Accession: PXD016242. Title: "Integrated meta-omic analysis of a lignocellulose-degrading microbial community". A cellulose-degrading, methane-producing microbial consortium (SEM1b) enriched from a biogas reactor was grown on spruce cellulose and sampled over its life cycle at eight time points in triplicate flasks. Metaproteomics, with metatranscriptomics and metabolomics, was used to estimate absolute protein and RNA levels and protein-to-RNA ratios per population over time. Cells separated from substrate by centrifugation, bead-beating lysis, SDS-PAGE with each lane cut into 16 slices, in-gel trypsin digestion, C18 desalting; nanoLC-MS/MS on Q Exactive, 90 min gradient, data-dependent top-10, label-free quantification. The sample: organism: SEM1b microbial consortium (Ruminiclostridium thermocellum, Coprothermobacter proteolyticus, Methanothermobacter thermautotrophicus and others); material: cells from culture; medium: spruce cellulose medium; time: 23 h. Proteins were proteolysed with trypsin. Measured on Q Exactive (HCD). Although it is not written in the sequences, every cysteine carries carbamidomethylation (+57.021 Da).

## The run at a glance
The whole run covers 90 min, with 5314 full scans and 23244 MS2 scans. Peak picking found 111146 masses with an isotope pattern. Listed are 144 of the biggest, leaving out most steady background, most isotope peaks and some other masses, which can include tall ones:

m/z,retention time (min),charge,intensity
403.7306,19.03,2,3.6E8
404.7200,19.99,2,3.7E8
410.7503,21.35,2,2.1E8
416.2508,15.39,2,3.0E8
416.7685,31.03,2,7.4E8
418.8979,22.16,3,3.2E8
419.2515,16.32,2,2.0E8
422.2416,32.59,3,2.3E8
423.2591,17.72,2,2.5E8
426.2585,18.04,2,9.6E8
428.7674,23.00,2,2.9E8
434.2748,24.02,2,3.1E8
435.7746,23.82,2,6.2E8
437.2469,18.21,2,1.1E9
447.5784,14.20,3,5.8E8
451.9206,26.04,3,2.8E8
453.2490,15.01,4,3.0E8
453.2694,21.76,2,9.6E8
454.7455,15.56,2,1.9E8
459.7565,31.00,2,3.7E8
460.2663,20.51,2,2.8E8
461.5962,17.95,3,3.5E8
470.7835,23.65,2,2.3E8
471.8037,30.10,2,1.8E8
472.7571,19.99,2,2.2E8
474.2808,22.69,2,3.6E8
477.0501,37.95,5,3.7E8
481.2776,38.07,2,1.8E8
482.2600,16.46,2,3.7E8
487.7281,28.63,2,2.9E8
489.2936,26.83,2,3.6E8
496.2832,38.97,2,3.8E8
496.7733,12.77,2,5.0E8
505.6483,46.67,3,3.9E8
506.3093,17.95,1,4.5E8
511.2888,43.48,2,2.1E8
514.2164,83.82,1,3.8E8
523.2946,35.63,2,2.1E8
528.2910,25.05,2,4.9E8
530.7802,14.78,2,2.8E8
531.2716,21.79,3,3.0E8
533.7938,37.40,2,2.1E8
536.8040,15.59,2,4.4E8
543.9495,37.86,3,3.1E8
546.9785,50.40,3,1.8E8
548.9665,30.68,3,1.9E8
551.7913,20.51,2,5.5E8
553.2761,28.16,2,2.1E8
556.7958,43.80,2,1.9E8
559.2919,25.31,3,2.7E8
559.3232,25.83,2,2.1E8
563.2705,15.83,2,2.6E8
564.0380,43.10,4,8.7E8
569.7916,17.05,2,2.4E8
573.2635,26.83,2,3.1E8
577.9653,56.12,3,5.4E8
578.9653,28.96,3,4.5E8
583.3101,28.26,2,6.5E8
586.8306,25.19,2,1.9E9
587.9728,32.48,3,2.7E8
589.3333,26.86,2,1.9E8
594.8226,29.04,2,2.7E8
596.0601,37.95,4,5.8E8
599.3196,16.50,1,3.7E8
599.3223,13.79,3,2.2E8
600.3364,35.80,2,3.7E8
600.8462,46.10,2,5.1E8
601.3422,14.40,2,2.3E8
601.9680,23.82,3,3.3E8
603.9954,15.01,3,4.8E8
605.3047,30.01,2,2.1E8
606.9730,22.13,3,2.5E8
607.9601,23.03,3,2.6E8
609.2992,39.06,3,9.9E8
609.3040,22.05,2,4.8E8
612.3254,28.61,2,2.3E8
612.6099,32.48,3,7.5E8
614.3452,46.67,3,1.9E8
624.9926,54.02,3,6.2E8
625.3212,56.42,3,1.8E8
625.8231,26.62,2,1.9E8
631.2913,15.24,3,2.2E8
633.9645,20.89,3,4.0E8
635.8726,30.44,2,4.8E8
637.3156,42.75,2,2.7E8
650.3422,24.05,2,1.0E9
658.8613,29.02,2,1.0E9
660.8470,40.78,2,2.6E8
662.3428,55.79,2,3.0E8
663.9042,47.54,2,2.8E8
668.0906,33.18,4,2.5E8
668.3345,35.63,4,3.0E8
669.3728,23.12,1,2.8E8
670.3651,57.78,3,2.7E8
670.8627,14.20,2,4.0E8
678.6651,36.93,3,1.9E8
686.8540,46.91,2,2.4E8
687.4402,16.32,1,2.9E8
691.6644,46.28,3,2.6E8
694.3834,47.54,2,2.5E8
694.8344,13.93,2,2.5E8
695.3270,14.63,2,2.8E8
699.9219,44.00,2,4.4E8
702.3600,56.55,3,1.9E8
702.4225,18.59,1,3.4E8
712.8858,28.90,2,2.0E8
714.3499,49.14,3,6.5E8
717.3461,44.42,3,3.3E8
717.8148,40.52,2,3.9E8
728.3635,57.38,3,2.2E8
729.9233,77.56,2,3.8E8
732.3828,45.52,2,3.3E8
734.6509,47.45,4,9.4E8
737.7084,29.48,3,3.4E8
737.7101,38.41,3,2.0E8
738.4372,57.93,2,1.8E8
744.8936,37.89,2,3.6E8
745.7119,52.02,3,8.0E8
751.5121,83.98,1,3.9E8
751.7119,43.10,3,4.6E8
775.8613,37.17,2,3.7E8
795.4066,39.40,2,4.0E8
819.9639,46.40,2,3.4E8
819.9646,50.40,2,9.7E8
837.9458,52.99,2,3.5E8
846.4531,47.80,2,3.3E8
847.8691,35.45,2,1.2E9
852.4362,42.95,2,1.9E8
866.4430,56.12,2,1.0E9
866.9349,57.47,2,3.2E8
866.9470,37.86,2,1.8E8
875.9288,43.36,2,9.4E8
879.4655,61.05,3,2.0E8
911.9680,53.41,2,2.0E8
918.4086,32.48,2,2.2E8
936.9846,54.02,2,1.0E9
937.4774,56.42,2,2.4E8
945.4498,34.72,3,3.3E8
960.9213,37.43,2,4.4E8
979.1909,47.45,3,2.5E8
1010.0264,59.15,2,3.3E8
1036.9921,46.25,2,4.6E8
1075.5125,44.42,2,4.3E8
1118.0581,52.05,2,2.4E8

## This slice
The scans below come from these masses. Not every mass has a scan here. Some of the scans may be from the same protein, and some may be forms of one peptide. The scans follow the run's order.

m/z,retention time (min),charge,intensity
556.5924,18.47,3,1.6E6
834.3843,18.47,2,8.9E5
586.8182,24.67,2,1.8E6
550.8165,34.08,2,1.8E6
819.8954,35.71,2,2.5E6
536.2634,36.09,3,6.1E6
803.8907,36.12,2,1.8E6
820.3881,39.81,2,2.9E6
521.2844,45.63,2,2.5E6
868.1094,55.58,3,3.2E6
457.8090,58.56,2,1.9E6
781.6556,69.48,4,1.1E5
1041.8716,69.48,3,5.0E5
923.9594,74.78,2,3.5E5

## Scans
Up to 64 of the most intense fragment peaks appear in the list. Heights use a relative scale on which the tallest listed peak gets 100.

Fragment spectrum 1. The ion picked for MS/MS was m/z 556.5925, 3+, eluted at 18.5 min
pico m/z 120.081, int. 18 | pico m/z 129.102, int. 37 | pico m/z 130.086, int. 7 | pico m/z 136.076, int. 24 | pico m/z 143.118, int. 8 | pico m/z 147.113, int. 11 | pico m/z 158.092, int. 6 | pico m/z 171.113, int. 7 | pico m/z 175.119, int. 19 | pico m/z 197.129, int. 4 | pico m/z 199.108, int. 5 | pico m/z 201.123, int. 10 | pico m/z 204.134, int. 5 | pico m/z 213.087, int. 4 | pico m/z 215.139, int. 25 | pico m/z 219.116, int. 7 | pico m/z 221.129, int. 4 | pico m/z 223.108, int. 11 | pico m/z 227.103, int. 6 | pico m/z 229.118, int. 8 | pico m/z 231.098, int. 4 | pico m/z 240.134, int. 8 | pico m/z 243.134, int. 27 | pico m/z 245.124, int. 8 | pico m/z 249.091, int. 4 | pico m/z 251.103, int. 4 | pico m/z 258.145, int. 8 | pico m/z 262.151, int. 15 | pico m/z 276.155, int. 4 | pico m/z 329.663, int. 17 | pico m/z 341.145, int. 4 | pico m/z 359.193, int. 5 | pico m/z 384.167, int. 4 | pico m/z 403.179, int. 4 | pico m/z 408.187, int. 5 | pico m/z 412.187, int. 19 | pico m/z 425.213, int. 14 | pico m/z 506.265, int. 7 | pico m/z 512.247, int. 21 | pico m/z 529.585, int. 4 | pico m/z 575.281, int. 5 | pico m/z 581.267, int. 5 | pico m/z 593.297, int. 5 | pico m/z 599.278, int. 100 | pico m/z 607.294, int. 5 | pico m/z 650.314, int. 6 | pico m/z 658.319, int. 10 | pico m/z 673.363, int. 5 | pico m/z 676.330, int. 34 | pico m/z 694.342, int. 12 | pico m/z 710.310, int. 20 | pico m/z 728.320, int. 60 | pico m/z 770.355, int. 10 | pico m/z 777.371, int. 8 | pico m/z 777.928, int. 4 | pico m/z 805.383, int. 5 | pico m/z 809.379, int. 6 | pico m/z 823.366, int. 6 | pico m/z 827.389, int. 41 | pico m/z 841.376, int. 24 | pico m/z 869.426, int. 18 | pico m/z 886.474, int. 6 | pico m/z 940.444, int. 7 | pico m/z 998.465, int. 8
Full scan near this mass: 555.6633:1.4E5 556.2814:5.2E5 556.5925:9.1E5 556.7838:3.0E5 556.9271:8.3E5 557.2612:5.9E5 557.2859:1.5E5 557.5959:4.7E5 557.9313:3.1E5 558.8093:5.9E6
Suggested sequence: KETFSTM(ox)VESSYSR - 0.99
From: Bifunctional protein GlmU (glmU, B5Y8K8, Coprothermobacter proteolyticus)
Fragment assignments:
mz,ion
120.081,imm F
136.076,imm Y
158.092,y1-NH3
175.119,y1
201.123,internal VE-CO
213.087,internal ET-H2O
223.108,internal SY-CO
229.118,internal VE
231.098,internal ET
240.134,b2-H2O
245.124,y2-NH3
249.091,internal TM(ox)
251.103,internal SY
258.145,b2
262.151,y2
359.193,b3
403.179,internal VESS
408.187,y3-NH3
412.187,b7-H2O++
425.213,y3
506.265,b4
512.247,y4
575.281,b5-H2O
581.267,y5-H2O
593.297,b5
599.278,y5
676.330,b6-H2O
694.342,b6
710.310,y6-H2O
728.320,y6
809.379,y7-H2O
823.366,b7-H2O
827.389,y7
841.376,b7
940.444,b8

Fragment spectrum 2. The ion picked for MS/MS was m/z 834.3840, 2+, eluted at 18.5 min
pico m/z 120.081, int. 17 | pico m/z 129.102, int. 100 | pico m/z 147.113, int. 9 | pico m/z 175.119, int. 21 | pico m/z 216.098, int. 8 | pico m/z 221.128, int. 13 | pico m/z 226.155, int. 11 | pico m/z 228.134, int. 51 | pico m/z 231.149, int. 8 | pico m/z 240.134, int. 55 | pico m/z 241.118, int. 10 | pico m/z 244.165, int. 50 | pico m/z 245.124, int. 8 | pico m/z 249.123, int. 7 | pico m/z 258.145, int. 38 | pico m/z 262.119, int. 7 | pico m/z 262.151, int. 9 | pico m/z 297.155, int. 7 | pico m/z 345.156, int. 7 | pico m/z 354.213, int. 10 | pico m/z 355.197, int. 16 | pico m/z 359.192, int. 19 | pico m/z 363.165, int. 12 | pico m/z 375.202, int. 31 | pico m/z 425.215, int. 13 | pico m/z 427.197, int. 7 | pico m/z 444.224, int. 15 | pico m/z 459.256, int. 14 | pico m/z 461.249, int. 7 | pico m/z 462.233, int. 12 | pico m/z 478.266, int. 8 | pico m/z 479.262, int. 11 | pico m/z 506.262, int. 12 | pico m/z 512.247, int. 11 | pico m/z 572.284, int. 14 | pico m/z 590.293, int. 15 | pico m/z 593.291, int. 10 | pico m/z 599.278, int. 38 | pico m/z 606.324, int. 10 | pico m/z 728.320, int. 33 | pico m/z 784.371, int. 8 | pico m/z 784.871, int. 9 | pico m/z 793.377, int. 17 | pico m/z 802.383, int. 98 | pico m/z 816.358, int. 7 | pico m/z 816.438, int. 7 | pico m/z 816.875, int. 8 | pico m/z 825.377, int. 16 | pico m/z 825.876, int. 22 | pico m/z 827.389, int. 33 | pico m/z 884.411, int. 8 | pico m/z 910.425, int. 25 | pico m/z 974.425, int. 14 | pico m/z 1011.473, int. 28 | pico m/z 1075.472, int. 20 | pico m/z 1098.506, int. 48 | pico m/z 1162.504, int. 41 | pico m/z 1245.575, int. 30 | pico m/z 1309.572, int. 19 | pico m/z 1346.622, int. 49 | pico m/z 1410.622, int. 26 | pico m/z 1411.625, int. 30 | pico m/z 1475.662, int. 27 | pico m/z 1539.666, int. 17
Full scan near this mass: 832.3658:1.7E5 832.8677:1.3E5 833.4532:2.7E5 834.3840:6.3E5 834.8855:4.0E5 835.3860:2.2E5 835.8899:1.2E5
The same neutral mass as scan 1, at another charge and at about the same time. Recurring here: that scan's b5, y1, y2, y3, y4, y5, y6 and y7.
Suggested sequence: KETFSTM(ox)VESSYSR - 0.99
From: Bifunctional protein GlmU (glmU, B5Y8K8, Coprothermobacter proteolyticus)
Fragment assignments:
mz,ion
120.081,imm F
175.119,y1
240.134,b2-H2O
241.118,b2-NH3
245.124,y2-NH3
258.145,b2
262.151,y2
359.192,b3
425.215,y3
478.266,a4
506.262,b4
512.247,y4
593.291,b5
599.278,y5
728.320,y6
802.383,precursor-CH4SO++
825.377,precursor-H2O++
825.876,precursor-NH3++
827.389,y7
910.425,y8-CH4SO
974.425,y8
1011.473,y9-CH4SO
1075.472,y9
1098.506,y10-CH4SO
1162.504,y10
1245.575,y11-CH4SO
1309.572,y11
1346.622,y12-CH4SO
1410.622,y12
1411.625,y12 iso1
1475.662,y13-CH4SO
1539.666,y13

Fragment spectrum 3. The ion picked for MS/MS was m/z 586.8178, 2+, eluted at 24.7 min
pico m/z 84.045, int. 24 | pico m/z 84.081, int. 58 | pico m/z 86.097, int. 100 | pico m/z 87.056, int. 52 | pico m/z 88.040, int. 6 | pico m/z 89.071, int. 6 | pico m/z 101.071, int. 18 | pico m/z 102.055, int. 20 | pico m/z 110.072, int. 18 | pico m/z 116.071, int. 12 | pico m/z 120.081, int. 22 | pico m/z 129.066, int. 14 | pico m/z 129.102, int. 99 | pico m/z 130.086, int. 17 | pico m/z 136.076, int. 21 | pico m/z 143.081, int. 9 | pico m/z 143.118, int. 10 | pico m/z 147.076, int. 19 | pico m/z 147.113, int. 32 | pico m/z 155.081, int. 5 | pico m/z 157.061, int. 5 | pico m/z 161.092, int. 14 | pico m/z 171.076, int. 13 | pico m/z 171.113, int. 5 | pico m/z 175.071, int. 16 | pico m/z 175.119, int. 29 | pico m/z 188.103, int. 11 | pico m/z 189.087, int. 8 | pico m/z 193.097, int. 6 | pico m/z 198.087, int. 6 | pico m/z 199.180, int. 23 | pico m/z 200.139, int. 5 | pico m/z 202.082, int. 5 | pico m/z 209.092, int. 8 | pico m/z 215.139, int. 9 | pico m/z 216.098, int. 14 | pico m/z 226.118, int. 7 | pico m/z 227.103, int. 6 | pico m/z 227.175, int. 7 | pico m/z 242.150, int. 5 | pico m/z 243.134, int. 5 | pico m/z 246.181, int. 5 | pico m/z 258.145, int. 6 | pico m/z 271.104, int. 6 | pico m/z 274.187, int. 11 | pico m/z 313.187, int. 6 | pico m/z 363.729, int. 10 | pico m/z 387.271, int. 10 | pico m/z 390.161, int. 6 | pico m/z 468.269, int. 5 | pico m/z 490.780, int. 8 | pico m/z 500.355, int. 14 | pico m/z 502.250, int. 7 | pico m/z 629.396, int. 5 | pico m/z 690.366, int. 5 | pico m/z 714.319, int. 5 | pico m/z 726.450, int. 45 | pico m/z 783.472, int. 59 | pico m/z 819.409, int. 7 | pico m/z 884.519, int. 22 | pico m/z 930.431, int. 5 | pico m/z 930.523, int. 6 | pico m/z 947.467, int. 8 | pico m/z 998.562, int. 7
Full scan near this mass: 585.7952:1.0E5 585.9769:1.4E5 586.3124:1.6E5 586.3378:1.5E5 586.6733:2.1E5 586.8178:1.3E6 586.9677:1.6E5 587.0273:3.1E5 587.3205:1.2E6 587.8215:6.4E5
Suggested sequence: SSNTGPELIVR - 0.99
From: Phosphomannomutase/phosphoglucomutase (algC, F4LW67, Tepidanaerobacter acetatoxydans)
Fragment assignments:
mz,ion
84.045,imm E-H2O
86.097,imm L/I
87.056,imm N
102.055,imm E
147.076,a2
157.061,b2-H2O
175.071,b2
175.119,y1
271.104,b3-H2O
274.187,y2
363.729,y6++
387.271,y3
390.161,b4
490.780,y9-H2O++
500.355,y4
629.396,y5
726.450,y6
783.472,y7
884.519,y8
998.562,y9

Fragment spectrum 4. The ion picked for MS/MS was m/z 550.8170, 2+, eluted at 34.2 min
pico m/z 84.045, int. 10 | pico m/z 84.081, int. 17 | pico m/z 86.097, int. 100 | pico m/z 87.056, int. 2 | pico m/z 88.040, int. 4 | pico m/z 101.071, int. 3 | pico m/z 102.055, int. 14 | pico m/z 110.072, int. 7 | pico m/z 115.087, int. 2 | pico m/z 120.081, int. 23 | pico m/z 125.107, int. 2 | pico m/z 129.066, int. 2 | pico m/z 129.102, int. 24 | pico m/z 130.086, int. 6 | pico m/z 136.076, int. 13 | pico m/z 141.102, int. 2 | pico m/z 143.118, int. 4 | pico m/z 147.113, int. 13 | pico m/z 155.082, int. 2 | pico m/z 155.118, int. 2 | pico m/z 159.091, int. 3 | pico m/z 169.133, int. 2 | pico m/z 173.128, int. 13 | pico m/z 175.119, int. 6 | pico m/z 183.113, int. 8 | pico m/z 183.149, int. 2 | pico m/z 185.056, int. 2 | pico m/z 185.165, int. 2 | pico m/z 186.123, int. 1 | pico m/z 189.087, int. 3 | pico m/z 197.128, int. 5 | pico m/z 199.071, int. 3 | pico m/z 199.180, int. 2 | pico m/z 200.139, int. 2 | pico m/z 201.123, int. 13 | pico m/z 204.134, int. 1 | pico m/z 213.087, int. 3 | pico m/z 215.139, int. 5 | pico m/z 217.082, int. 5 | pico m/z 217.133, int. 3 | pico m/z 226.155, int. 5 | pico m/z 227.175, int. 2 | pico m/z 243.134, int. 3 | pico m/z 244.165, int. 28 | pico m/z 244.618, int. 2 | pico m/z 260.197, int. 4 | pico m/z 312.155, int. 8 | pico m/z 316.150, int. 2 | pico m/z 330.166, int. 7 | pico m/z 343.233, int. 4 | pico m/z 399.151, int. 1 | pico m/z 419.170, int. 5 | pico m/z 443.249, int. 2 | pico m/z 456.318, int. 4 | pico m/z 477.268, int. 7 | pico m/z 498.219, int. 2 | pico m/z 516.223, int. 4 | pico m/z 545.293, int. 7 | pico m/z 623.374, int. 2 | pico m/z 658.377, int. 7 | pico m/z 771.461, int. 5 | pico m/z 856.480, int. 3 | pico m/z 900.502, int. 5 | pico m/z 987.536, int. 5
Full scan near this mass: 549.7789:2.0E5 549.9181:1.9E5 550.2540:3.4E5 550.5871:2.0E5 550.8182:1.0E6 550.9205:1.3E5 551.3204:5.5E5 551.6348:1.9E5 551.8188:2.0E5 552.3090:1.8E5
Suggested sequence: unidentified

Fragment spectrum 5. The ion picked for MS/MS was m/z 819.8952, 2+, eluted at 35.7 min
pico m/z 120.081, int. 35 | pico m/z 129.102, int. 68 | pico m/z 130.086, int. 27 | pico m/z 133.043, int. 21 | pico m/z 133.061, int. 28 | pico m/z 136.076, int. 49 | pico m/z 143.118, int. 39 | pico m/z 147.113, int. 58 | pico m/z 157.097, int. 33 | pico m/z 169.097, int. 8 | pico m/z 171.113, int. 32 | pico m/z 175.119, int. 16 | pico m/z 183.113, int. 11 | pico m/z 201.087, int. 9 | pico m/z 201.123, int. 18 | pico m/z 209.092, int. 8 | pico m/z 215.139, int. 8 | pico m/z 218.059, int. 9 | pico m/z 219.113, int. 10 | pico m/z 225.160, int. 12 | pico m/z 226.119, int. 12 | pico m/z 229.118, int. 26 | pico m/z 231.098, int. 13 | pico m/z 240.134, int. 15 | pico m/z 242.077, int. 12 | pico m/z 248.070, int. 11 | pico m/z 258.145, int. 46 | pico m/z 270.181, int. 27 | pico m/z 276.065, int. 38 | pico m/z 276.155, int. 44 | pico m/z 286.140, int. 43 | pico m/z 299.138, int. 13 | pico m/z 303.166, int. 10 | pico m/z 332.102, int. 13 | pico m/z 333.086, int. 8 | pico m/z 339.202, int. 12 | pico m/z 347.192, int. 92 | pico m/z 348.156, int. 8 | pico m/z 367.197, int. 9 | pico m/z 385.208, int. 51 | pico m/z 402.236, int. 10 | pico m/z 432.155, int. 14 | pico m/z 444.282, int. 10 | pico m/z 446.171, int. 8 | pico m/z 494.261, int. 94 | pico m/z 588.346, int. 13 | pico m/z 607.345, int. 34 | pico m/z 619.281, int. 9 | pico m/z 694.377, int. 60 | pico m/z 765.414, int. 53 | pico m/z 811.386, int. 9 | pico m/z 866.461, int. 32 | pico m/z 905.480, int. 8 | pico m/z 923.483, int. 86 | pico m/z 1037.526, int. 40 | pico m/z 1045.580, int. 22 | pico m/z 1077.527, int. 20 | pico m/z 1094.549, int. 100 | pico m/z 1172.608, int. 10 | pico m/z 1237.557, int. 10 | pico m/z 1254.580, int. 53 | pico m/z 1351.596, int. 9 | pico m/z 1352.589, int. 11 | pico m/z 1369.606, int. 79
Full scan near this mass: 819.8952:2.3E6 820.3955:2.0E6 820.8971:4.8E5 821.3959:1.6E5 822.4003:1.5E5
Suggested sequence: VGIDCGNGTASLFAEK - 0.99
From: Phosphomannomutase/phosphoglucomutase (algC, F4LW67, Tepidanaerobacter acetatoxydans)
Fragment assignments:
mz,ion
120.081,imm F
129.102,a2
130.086,y1-NH3
133.043,imm C(cam)
143.118,internal GI-CO
147.113,y1
157.097,b2
171.113,internal GI
183.113,internal SL-H2O
201.087,internal AE
201.123,internal SL
218.059,internal CG
219.113,internal FA
229.118,internal ID
248.070,internal DC-CO
258.145,y2-H2O
270.181,b3
276.065,internal DC
276.155,y2
286.140,internal GID
332.102,internal CGN
333.086,internal DCG
347.192,y3
348.156,internal FAE
367.197,b4-H2O
385.208,b4
446.171,internal GIDC
494.261,y4
607.345,y5
619.281,y12-NH3++
694.377,y6
765.414,y7
811.386,precursor-NH3++
866.461,y8
905.480,y9-H2O
923.483,y9
1037.526,y10
1077.527,y11-NH3
1094.549,y11
1237.557,y12-NH3
1254.580,y12
1351.596,y13-H2O
1352.589,y13-NH3
1369.606,y13

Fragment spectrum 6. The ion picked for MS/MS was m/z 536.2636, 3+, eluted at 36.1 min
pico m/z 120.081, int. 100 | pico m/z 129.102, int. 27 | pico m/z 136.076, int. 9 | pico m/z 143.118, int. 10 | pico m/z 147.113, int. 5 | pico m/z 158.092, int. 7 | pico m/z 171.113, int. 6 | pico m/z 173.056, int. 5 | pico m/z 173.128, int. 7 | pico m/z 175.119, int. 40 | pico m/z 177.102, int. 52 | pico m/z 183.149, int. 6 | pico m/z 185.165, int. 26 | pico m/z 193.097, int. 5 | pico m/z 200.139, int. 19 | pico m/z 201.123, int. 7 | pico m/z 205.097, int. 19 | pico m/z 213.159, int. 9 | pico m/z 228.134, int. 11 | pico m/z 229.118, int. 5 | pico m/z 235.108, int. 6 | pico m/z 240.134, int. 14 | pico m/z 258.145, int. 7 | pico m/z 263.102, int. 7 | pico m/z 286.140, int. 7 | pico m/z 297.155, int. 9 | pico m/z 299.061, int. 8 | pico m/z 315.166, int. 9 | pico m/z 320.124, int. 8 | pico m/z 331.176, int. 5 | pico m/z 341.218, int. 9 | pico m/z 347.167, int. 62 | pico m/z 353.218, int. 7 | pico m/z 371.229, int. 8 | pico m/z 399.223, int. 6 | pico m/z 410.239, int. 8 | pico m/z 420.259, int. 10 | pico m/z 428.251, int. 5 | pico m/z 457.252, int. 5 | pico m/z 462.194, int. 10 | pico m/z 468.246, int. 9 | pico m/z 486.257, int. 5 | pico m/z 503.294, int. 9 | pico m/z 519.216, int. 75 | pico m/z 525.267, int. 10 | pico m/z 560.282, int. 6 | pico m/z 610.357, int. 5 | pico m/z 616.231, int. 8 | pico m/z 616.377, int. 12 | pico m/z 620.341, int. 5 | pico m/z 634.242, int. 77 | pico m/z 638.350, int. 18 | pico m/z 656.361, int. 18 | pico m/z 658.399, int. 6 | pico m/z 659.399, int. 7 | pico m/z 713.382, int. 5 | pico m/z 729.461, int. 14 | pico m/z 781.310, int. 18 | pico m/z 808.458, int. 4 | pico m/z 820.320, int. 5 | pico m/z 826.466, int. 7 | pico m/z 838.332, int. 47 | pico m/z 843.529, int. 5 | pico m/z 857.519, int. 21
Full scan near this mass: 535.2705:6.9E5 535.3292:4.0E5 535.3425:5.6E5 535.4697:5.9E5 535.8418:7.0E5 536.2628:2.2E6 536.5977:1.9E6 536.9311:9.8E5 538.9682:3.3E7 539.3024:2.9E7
Suggested sequence: EKLDLGIGFDGDGDR - 0.99
From: Phosphomannomutase/phosphoglucomutase (algC, F4LW67, Tepidanaerobacter acetatoxydans)
Fragment assignments:
mz,ion
120.081,imm F
143.118,internal LG-CO
158.092,y1-NH3
171.113,internal LG
173.056,internal DG
175.119,y1
177.102,internal GF-CO
201.123,internal LD-CO
205.097,internal GF
228.134,internal GIG
229.118,internal LD
235.108,internal FD-CO
240.134,b2-H2O
258.145,b2
263.102,internal FD
286.140,internal DLG
320.124,internal GFD
341.218,internal LGIG
347.167,y3
353.218,b3-H2O
371.229,b3
399.223,internal LDLG
462.194,y4
468.246,b4-H2O
486.257,b4
519.216,y5
616.231,y6-H2O
634.242,y6
638.350,b6-H2O
656.361,b6
781.310,y7
808.458,b8-H2O
820.320,y8-H2O
826.466,b8
838.332,y8

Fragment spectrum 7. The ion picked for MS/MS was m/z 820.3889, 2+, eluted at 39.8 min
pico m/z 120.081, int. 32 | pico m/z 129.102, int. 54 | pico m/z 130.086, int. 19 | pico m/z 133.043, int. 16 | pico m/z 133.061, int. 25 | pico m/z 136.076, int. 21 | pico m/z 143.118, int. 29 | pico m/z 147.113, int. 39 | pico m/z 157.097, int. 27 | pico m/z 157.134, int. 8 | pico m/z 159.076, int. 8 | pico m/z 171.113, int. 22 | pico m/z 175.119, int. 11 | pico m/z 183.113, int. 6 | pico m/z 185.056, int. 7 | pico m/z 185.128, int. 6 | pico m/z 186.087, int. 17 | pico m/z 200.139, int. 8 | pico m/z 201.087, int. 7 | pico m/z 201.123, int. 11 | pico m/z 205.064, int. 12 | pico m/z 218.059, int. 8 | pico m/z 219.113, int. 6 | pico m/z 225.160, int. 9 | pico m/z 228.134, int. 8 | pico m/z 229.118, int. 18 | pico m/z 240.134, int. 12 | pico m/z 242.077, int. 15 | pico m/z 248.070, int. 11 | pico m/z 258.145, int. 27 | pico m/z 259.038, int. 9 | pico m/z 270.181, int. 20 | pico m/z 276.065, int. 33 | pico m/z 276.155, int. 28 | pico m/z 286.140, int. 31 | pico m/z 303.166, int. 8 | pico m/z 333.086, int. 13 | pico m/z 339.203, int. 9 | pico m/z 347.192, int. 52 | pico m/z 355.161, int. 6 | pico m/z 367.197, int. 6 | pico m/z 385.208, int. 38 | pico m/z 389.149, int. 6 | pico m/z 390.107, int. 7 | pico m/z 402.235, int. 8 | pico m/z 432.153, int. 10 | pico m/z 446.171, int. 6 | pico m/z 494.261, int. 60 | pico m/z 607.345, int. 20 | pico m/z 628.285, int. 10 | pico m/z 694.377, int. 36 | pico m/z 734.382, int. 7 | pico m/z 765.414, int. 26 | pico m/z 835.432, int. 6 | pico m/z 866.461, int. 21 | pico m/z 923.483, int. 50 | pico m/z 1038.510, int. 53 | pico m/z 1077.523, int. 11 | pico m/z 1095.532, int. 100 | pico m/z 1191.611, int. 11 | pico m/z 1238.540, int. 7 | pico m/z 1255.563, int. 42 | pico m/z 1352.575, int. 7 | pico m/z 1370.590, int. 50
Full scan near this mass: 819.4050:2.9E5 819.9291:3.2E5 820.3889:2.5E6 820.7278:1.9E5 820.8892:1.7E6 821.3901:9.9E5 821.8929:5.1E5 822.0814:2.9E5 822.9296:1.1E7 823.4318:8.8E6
Compared with scan 5, this peptide measures about 0.99 Da heavier. The peaks in common include that scan's y2, y3, y4, y5, y6, y7, y8 and y9. Moved by the same mass: that scan's y10 to 1038.510, y11 to 1095.532, y12 to 1255.563, y13 to 1370.590.
Suggested sequence: VGIDCGN(deam)GTASLFAEK - 0.99
From: Phosphomannomutase/phosphoglucomutase (algC, F4LW67, Tepidanaerobacter acetatoxydans)
Fragment assignments:
mz,ion
120.081,imm F
129.102,a2
130.086,y1-NH3
133.043,imm C(cam)
143.118,internal GI-CO
147.113,y1
157.097,b2
159.076,internal GT
171.113,internal GI
183.113,internal SL-H2O
201.087,internal AE
201.123,internal SL
218.059,internal CG
219.113,internal FA
229.118,internal ID
248.070,internal DC-CO
258.145,y2-H2O
270.181,b3
276.065,internal DC
276.155,y2
286.140,internal GID
333.086,internal DCG
347.192,y3
367.197,b4-H2O
385.208,b4
389.149,internal IDC
390.107,internal CGN(deam)G
446.171,internal GIDC
494.261,y4
607.345,y5
628.285,y12++
694.377,y6
765.414,y7
866.461,y8
923.483,y9
1038.510,y10
1077.523,y11-H2O
1095.532,y11
1238.540,y12-NH3
1255.563,y12
1352.575,y13-H2O
1370.590,y13

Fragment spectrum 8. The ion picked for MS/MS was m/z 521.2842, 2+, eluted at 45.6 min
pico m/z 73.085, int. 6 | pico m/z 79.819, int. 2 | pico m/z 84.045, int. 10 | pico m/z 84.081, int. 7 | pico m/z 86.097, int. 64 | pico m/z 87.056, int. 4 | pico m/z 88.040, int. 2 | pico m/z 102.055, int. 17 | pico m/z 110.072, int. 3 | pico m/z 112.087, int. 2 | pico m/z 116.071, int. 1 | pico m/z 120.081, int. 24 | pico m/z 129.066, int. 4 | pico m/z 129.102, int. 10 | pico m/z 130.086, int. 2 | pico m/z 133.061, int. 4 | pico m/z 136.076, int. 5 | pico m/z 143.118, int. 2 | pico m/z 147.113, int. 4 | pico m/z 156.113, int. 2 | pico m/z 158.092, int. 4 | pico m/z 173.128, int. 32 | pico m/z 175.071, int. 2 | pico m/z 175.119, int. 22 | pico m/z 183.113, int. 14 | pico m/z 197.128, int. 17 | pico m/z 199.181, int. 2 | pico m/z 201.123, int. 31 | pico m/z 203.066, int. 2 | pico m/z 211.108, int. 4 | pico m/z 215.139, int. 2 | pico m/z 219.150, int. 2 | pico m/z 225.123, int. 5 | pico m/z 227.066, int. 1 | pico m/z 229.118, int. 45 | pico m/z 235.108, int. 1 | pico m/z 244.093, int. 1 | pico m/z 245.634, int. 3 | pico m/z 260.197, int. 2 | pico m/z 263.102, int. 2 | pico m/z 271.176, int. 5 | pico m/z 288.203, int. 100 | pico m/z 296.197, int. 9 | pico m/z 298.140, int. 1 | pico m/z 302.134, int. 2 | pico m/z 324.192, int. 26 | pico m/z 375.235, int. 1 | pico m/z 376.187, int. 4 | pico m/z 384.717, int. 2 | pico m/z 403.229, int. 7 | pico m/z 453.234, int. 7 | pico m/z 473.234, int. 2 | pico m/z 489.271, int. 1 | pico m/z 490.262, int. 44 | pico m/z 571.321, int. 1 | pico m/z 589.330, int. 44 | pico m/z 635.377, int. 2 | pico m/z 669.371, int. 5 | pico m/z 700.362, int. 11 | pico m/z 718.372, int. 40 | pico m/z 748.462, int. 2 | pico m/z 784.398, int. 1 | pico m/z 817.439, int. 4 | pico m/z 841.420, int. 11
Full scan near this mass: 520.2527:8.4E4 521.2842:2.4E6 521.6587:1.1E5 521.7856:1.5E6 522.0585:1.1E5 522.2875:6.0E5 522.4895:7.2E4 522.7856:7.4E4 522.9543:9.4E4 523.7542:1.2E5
Suggested sequence: (pyro)-QIVEVSDLR - 0.99
From: Bifunctional protein GlmU (glmU, B5Y8K8, Coprothermobacter proteolyticus)
Fragment assignments:
mz,ion
84.045,a1
86.097,imm L/I
88.040,imm D
102.055,imm E
112.087,imm R-NH3
158.092,y1-NH3
175.071,internal SD-CO
175.119,y1
197.128,a2
201.123,internal VE-CO
203.066,internal SD
211.108,internal VE-H2O
225.123,b2
229.118,internal VE
245.634,y4++
271.176,y2-NH3
288.203,y2
296.197,a3
302.134,internal VSD
324.192,b3
403.229,y3
453.234,b4
473.234,y4-NH3
490.262,y4
571.321,y5-H2O
589.330,y5
700.362,y6-H2O
718.372,y6
817.439,y7

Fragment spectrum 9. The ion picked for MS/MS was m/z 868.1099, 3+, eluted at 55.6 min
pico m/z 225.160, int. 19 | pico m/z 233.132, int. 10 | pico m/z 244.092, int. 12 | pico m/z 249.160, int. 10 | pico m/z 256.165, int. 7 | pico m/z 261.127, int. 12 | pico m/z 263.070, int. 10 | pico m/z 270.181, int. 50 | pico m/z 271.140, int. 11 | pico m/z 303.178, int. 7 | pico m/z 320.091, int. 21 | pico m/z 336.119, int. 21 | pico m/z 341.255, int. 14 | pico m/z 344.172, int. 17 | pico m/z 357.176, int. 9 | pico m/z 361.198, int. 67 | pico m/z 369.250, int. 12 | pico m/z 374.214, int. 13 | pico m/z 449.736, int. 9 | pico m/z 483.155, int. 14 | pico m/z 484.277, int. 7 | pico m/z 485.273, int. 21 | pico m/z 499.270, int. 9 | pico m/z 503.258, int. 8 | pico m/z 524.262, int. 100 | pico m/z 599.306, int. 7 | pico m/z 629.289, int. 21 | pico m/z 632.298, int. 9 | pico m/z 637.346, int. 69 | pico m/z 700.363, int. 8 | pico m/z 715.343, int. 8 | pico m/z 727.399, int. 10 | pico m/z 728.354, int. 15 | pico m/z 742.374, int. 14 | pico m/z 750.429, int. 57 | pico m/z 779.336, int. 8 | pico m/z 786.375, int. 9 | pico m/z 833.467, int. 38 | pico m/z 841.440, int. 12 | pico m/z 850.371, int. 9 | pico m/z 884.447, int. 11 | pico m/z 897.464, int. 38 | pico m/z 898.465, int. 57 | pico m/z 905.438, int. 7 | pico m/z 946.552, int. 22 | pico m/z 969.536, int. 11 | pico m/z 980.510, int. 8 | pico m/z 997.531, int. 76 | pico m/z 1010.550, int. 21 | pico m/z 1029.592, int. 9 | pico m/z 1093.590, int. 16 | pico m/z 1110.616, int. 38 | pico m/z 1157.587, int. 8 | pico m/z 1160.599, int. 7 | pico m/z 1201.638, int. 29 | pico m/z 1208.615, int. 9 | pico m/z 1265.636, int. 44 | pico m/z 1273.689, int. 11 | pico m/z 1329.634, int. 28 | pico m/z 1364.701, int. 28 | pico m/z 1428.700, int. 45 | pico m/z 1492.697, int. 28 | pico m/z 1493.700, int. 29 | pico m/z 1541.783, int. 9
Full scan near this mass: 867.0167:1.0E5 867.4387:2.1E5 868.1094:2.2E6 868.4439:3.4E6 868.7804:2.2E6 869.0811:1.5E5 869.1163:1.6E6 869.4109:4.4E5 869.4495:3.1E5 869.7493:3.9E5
Suggested sequence: IGVVDDKGNIIYGDMLM(ox)ILYWR via the M+2 peak - 0.85 or other - 0.15
From: Phosphomannomutase/phosphoglucomutase (algC, F4LW67, Tepidanaerobacter acetatoxydans)
Fragment assignments:
mz,ion
256.165,internal GVV
270.181,b3
336.119,internal YGD
341.255,a4
344.172,y2-NH3
361.198,y2
369.250,b4
374.214,internal LM(ox)I
449.736,b9++
484.277,b5
524.262,y3
599.306,b6
637.346,y4
727.399,b7
750.429,y5
833.467,y6-CH4SO
897.464,y6
898.465,b9
946.552,y7-CH4SO
1010.550,y7

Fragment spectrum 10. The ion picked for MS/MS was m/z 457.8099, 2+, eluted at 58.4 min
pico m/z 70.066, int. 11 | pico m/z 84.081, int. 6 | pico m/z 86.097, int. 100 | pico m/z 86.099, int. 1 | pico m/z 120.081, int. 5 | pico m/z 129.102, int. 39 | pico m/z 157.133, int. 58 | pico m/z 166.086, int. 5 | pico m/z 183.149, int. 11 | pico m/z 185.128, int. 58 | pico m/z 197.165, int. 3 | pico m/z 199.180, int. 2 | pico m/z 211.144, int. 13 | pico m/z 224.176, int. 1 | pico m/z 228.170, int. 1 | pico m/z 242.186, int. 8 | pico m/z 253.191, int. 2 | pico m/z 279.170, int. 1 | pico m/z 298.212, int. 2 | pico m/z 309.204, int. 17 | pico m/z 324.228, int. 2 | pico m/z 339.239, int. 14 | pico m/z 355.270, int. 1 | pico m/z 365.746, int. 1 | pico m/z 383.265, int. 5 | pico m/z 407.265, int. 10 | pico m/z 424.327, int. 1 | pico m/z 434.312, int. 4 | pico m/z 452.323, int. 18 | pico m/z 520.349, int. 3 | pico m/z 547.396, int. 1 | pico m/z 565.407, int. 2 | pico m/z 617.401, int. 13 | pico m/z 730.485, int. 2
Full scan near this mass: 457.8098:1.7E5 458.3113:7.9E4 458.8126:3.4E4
Suggested sequence: ALLPLKLF - 0.99
From: Phosphomannomutase/phosphoglucomutase (algC, F4LW67, Tepidanaerobacter acetatoxydans)
Fragment assignments:
mz,ion
70.066,imm P
84.081,imm K-NH3
86.097,imm L/I
120.081,imm F
157.133,a2
166.086,y1
183.149,internal LP-CO
185.128,b2
211.144,internal LP
242.186,internal LK
279.170,y2
298.212,b3
309.204,y5++
324.228,internal LLP
339.239,internal PLK
355.270,internal LKL
365.746,y6++
407.265,y3
452.323,internal LPLK
520.349,y4
617.401,y5
730.485,y6

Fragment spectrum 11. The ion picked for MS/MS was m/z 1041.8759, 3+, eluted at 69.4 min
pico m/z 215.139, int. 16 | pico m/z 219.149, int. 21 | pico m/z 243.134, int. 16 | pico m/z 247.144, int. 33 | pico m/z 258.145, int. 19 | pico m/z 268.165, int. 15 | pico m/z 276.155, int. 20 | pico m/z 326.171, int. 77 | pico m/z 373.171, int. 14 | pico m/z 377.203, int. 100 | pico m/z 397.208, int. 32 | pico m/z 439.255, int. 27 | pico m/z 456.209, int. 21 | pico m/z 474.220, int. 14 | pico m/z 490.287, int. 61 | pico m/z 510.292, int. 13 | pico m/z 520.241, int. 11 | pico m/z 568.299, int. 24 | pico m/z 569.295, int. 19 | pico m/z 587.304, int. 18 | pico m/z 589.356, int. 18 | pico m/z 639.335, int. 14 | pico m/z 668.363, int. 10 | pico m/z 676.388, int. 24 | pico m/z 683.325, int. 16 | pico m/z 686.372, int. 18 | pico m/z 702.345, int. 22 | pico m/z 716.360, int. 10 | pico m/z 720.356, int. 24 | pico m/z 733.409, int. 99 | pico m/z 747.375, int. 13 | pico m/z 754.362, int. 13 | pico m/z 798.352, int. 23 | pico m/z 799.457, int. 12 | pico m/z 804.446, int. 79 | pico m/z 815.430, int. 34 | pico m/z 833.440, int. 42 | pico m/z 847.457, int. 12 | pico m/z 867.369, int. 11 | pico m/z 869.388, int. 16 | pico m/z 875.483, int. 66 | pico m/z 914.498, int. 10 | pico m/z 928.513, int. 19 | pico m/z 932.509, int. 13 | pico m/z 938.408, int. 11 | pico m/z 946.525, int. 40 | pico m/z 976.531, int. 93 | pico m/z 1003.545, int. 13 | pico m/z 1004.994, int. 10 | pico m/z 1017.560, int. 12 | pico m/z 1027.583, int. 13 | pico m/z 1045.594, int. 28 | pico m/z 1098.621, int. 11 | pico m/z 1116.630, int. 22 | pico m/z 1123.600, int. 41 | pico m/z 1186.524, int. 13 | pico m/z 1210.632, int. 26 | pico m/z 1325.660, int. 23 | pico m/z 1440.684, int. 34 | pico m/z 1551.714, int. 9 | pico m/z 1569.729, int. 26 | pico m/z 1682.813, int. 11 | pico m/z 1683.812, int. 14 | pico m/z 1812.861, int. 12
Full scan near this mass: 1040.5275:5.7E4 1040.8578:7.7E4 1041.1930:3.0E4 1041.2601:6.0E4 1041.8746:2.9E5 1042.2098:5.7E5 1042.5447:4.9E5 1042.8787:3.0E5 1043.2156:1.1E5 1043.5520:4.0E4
Suggested sequence: VFIGSDTILVAPVELEDDSFTAAGSVITEK - 0.99
From: Bifunctional protein GlmU (glmU, B5Y8K8, Coprothermobacter proteolyticus)
Fragment assignments:
mz,ion
215.139,internal TI
219.149,a2
243.134,internal EL
247.144,b2
258.145,y2-H2O
268.165,internal VAP
276.155,y2
326.171,internal PVE
373.171,internal IGSD
377.203,y3
397.208,internal APVE
439.255,internal PVEL
490.287,y4
568.299,internal PVELE
589.356,y5
676.388,y6
683.325,internal PVELED
702.345,b7-H2O
720.356,b7
733.409,y7
804.446,y8
815.430,b8-H2O
833.440,b8
875.483,y9
928.513,b9-H2O
946.525,b9
976.531,y10
1027.583,b10-H2O
1045.594,b10
1098.621,b11-H2O
1116.630,b11
1123.600,y11
1210.632,y12
1325.660,y13
1440.684,y14
1551.714,y15-H2O
1569.729,y15
1682.813,y16
1683.812,y16 iso1

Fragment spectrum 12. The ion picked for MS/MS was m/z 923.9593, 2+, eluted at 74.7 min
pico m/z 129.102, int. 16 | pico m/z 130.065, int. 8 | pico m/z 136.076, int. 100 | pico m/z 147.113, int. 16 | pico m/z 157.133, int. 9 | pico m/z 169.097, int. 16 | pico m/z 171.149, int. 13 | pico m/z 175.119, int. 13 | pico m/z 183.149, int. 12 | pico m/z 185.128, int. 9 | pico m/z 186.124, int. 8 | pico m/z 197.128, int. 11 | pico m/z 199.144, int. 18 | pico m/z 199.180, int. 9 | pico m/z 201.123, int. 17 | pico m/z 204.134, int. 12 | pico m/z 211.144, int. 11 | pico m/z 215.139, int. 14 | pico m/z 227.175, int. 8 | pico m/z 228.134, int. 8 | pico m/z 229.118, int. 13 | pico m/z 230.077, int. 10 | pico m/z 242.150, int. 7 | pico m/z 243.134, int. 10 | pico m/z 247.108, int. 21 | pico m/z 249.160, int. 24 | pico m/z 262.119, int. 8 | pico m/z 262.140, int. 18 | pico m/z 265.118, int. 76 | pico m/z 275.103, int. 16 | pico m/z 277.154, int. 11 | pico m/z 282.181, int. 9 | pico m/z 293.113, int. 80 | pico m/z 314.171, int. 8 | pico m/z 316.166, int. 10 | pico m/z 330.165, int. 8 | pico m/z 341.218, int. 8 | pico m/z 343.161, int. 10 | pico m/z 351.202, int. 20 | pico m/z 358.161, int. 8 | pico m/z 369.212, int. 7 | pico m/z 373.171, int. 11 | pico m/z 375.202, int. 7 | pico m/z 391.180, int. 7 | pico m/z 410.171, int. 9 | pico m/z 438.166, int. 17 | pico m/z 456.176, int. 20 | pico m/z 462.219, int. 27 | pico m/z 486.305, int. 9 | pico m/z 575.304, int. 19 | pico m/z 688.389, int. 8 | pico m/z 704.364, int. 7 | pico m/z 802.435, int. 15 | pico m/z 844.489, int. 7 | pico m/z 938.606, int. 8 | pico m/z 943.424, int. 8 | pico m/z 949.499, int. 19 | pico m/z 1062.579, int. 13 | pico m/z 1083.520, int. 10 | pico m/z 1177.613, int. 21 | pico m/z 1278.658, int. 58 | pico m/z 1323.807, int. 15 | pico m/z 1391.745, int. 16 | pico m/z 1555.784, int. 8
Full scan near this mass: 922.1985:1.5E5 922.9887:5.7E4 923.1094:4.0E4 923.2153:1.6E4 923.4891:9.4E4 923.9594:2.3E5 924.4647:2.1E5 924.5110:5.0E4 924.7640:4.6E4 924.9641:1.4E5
Suggested sequence: EYYITDLFNLLAEDK - 0.99
From: Bifunctional protein GlmU (glmU, B5Y8K8, Coprothermobacter proteolyticus)
Fragment assignments:
mz,ion
129.102,y1-H2O
136.076,imm Y
147.113,y1
157.133,internal LA-CO
185.128,internal LA
197.128,internal IT-H2O
199.180,internal LL-CO
201.123,internal DL-CO
215.139,internal IT
227.175,internal LL
228.134,internal NL
229.118,internal DL
249.160,internal YI-CO
262.119,internal FN
262.140,y2
265.118,a2
275.103,b2-H2O
277.154,internal YI
293.113,b2
314.171,internal LAE
330.165,internal ITD
341.218,internal NLL
373.171,y3-H2O
375.202,internal LFN
391.180,y3
438.166,b3-H2O
456.176,b3
462.219,y4
575.304,y5
688.389,y6
802.435,y7
949.499,y8
1062.579,y9
1177.613,y10
1278.658,y11
1391.745,y12

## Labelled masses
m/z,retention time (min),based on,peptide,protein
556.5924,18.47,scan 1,KETFSTM(ox)VESSYSR,glmU
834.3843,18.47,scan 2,KETFSTM(ox)VESSYSR,glmU
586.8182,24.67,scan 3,SSNTGPELIVR,algC
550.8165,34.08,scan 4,unassigned,-
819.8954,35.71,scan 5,VGIDCGNGTASLFAEK,algC
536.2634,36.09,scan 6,EKLDLGIGFDGDGDR,algC
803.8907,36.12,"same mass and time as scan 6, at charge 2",EKLDLGIGFDGDGDR,algC
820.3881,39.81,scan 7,VGIDCGN(deam)GTASLFAEK,algC
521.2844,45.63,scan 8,(pyro)-QIVEVSDLR,glmU
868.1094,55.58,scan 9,IGVVDDKGNIIYGDMLM(ox)ILYWR via the M+2 peak,algC
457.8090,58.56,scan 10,ALLPLKLF,algC
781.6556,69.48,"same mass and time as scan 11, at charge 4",VFIGSDTILVAPVELEDDSFTAAGSVITEK,glmU
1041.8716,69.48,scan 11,VFIGSDTILVAPVELEDDSFTAAGSVITEK,glmU
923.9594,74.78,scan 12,EYYITDLFNLLAEDK,glmU

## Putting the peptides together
- Scans 1, 2, 8, 11 and 12: 4 peptides of Bifunctional protein GlmU (glmU, B5Y8K8, Coprothermobacter proteolyticus). These scans cover residues 103-116, 141-149, 186-200 and 389-418 of its 449 residues.
- Scans 3, 5, 6, 7, 9 and 10: 5 peptides of Phosphomannomutase/phosphoglucomutase (algC, F4LW67, Tepidanaerobacter acetatoxydans). These scans cover residues 169-184, 227-263, 415-425 and 444-451 of its 451 residues.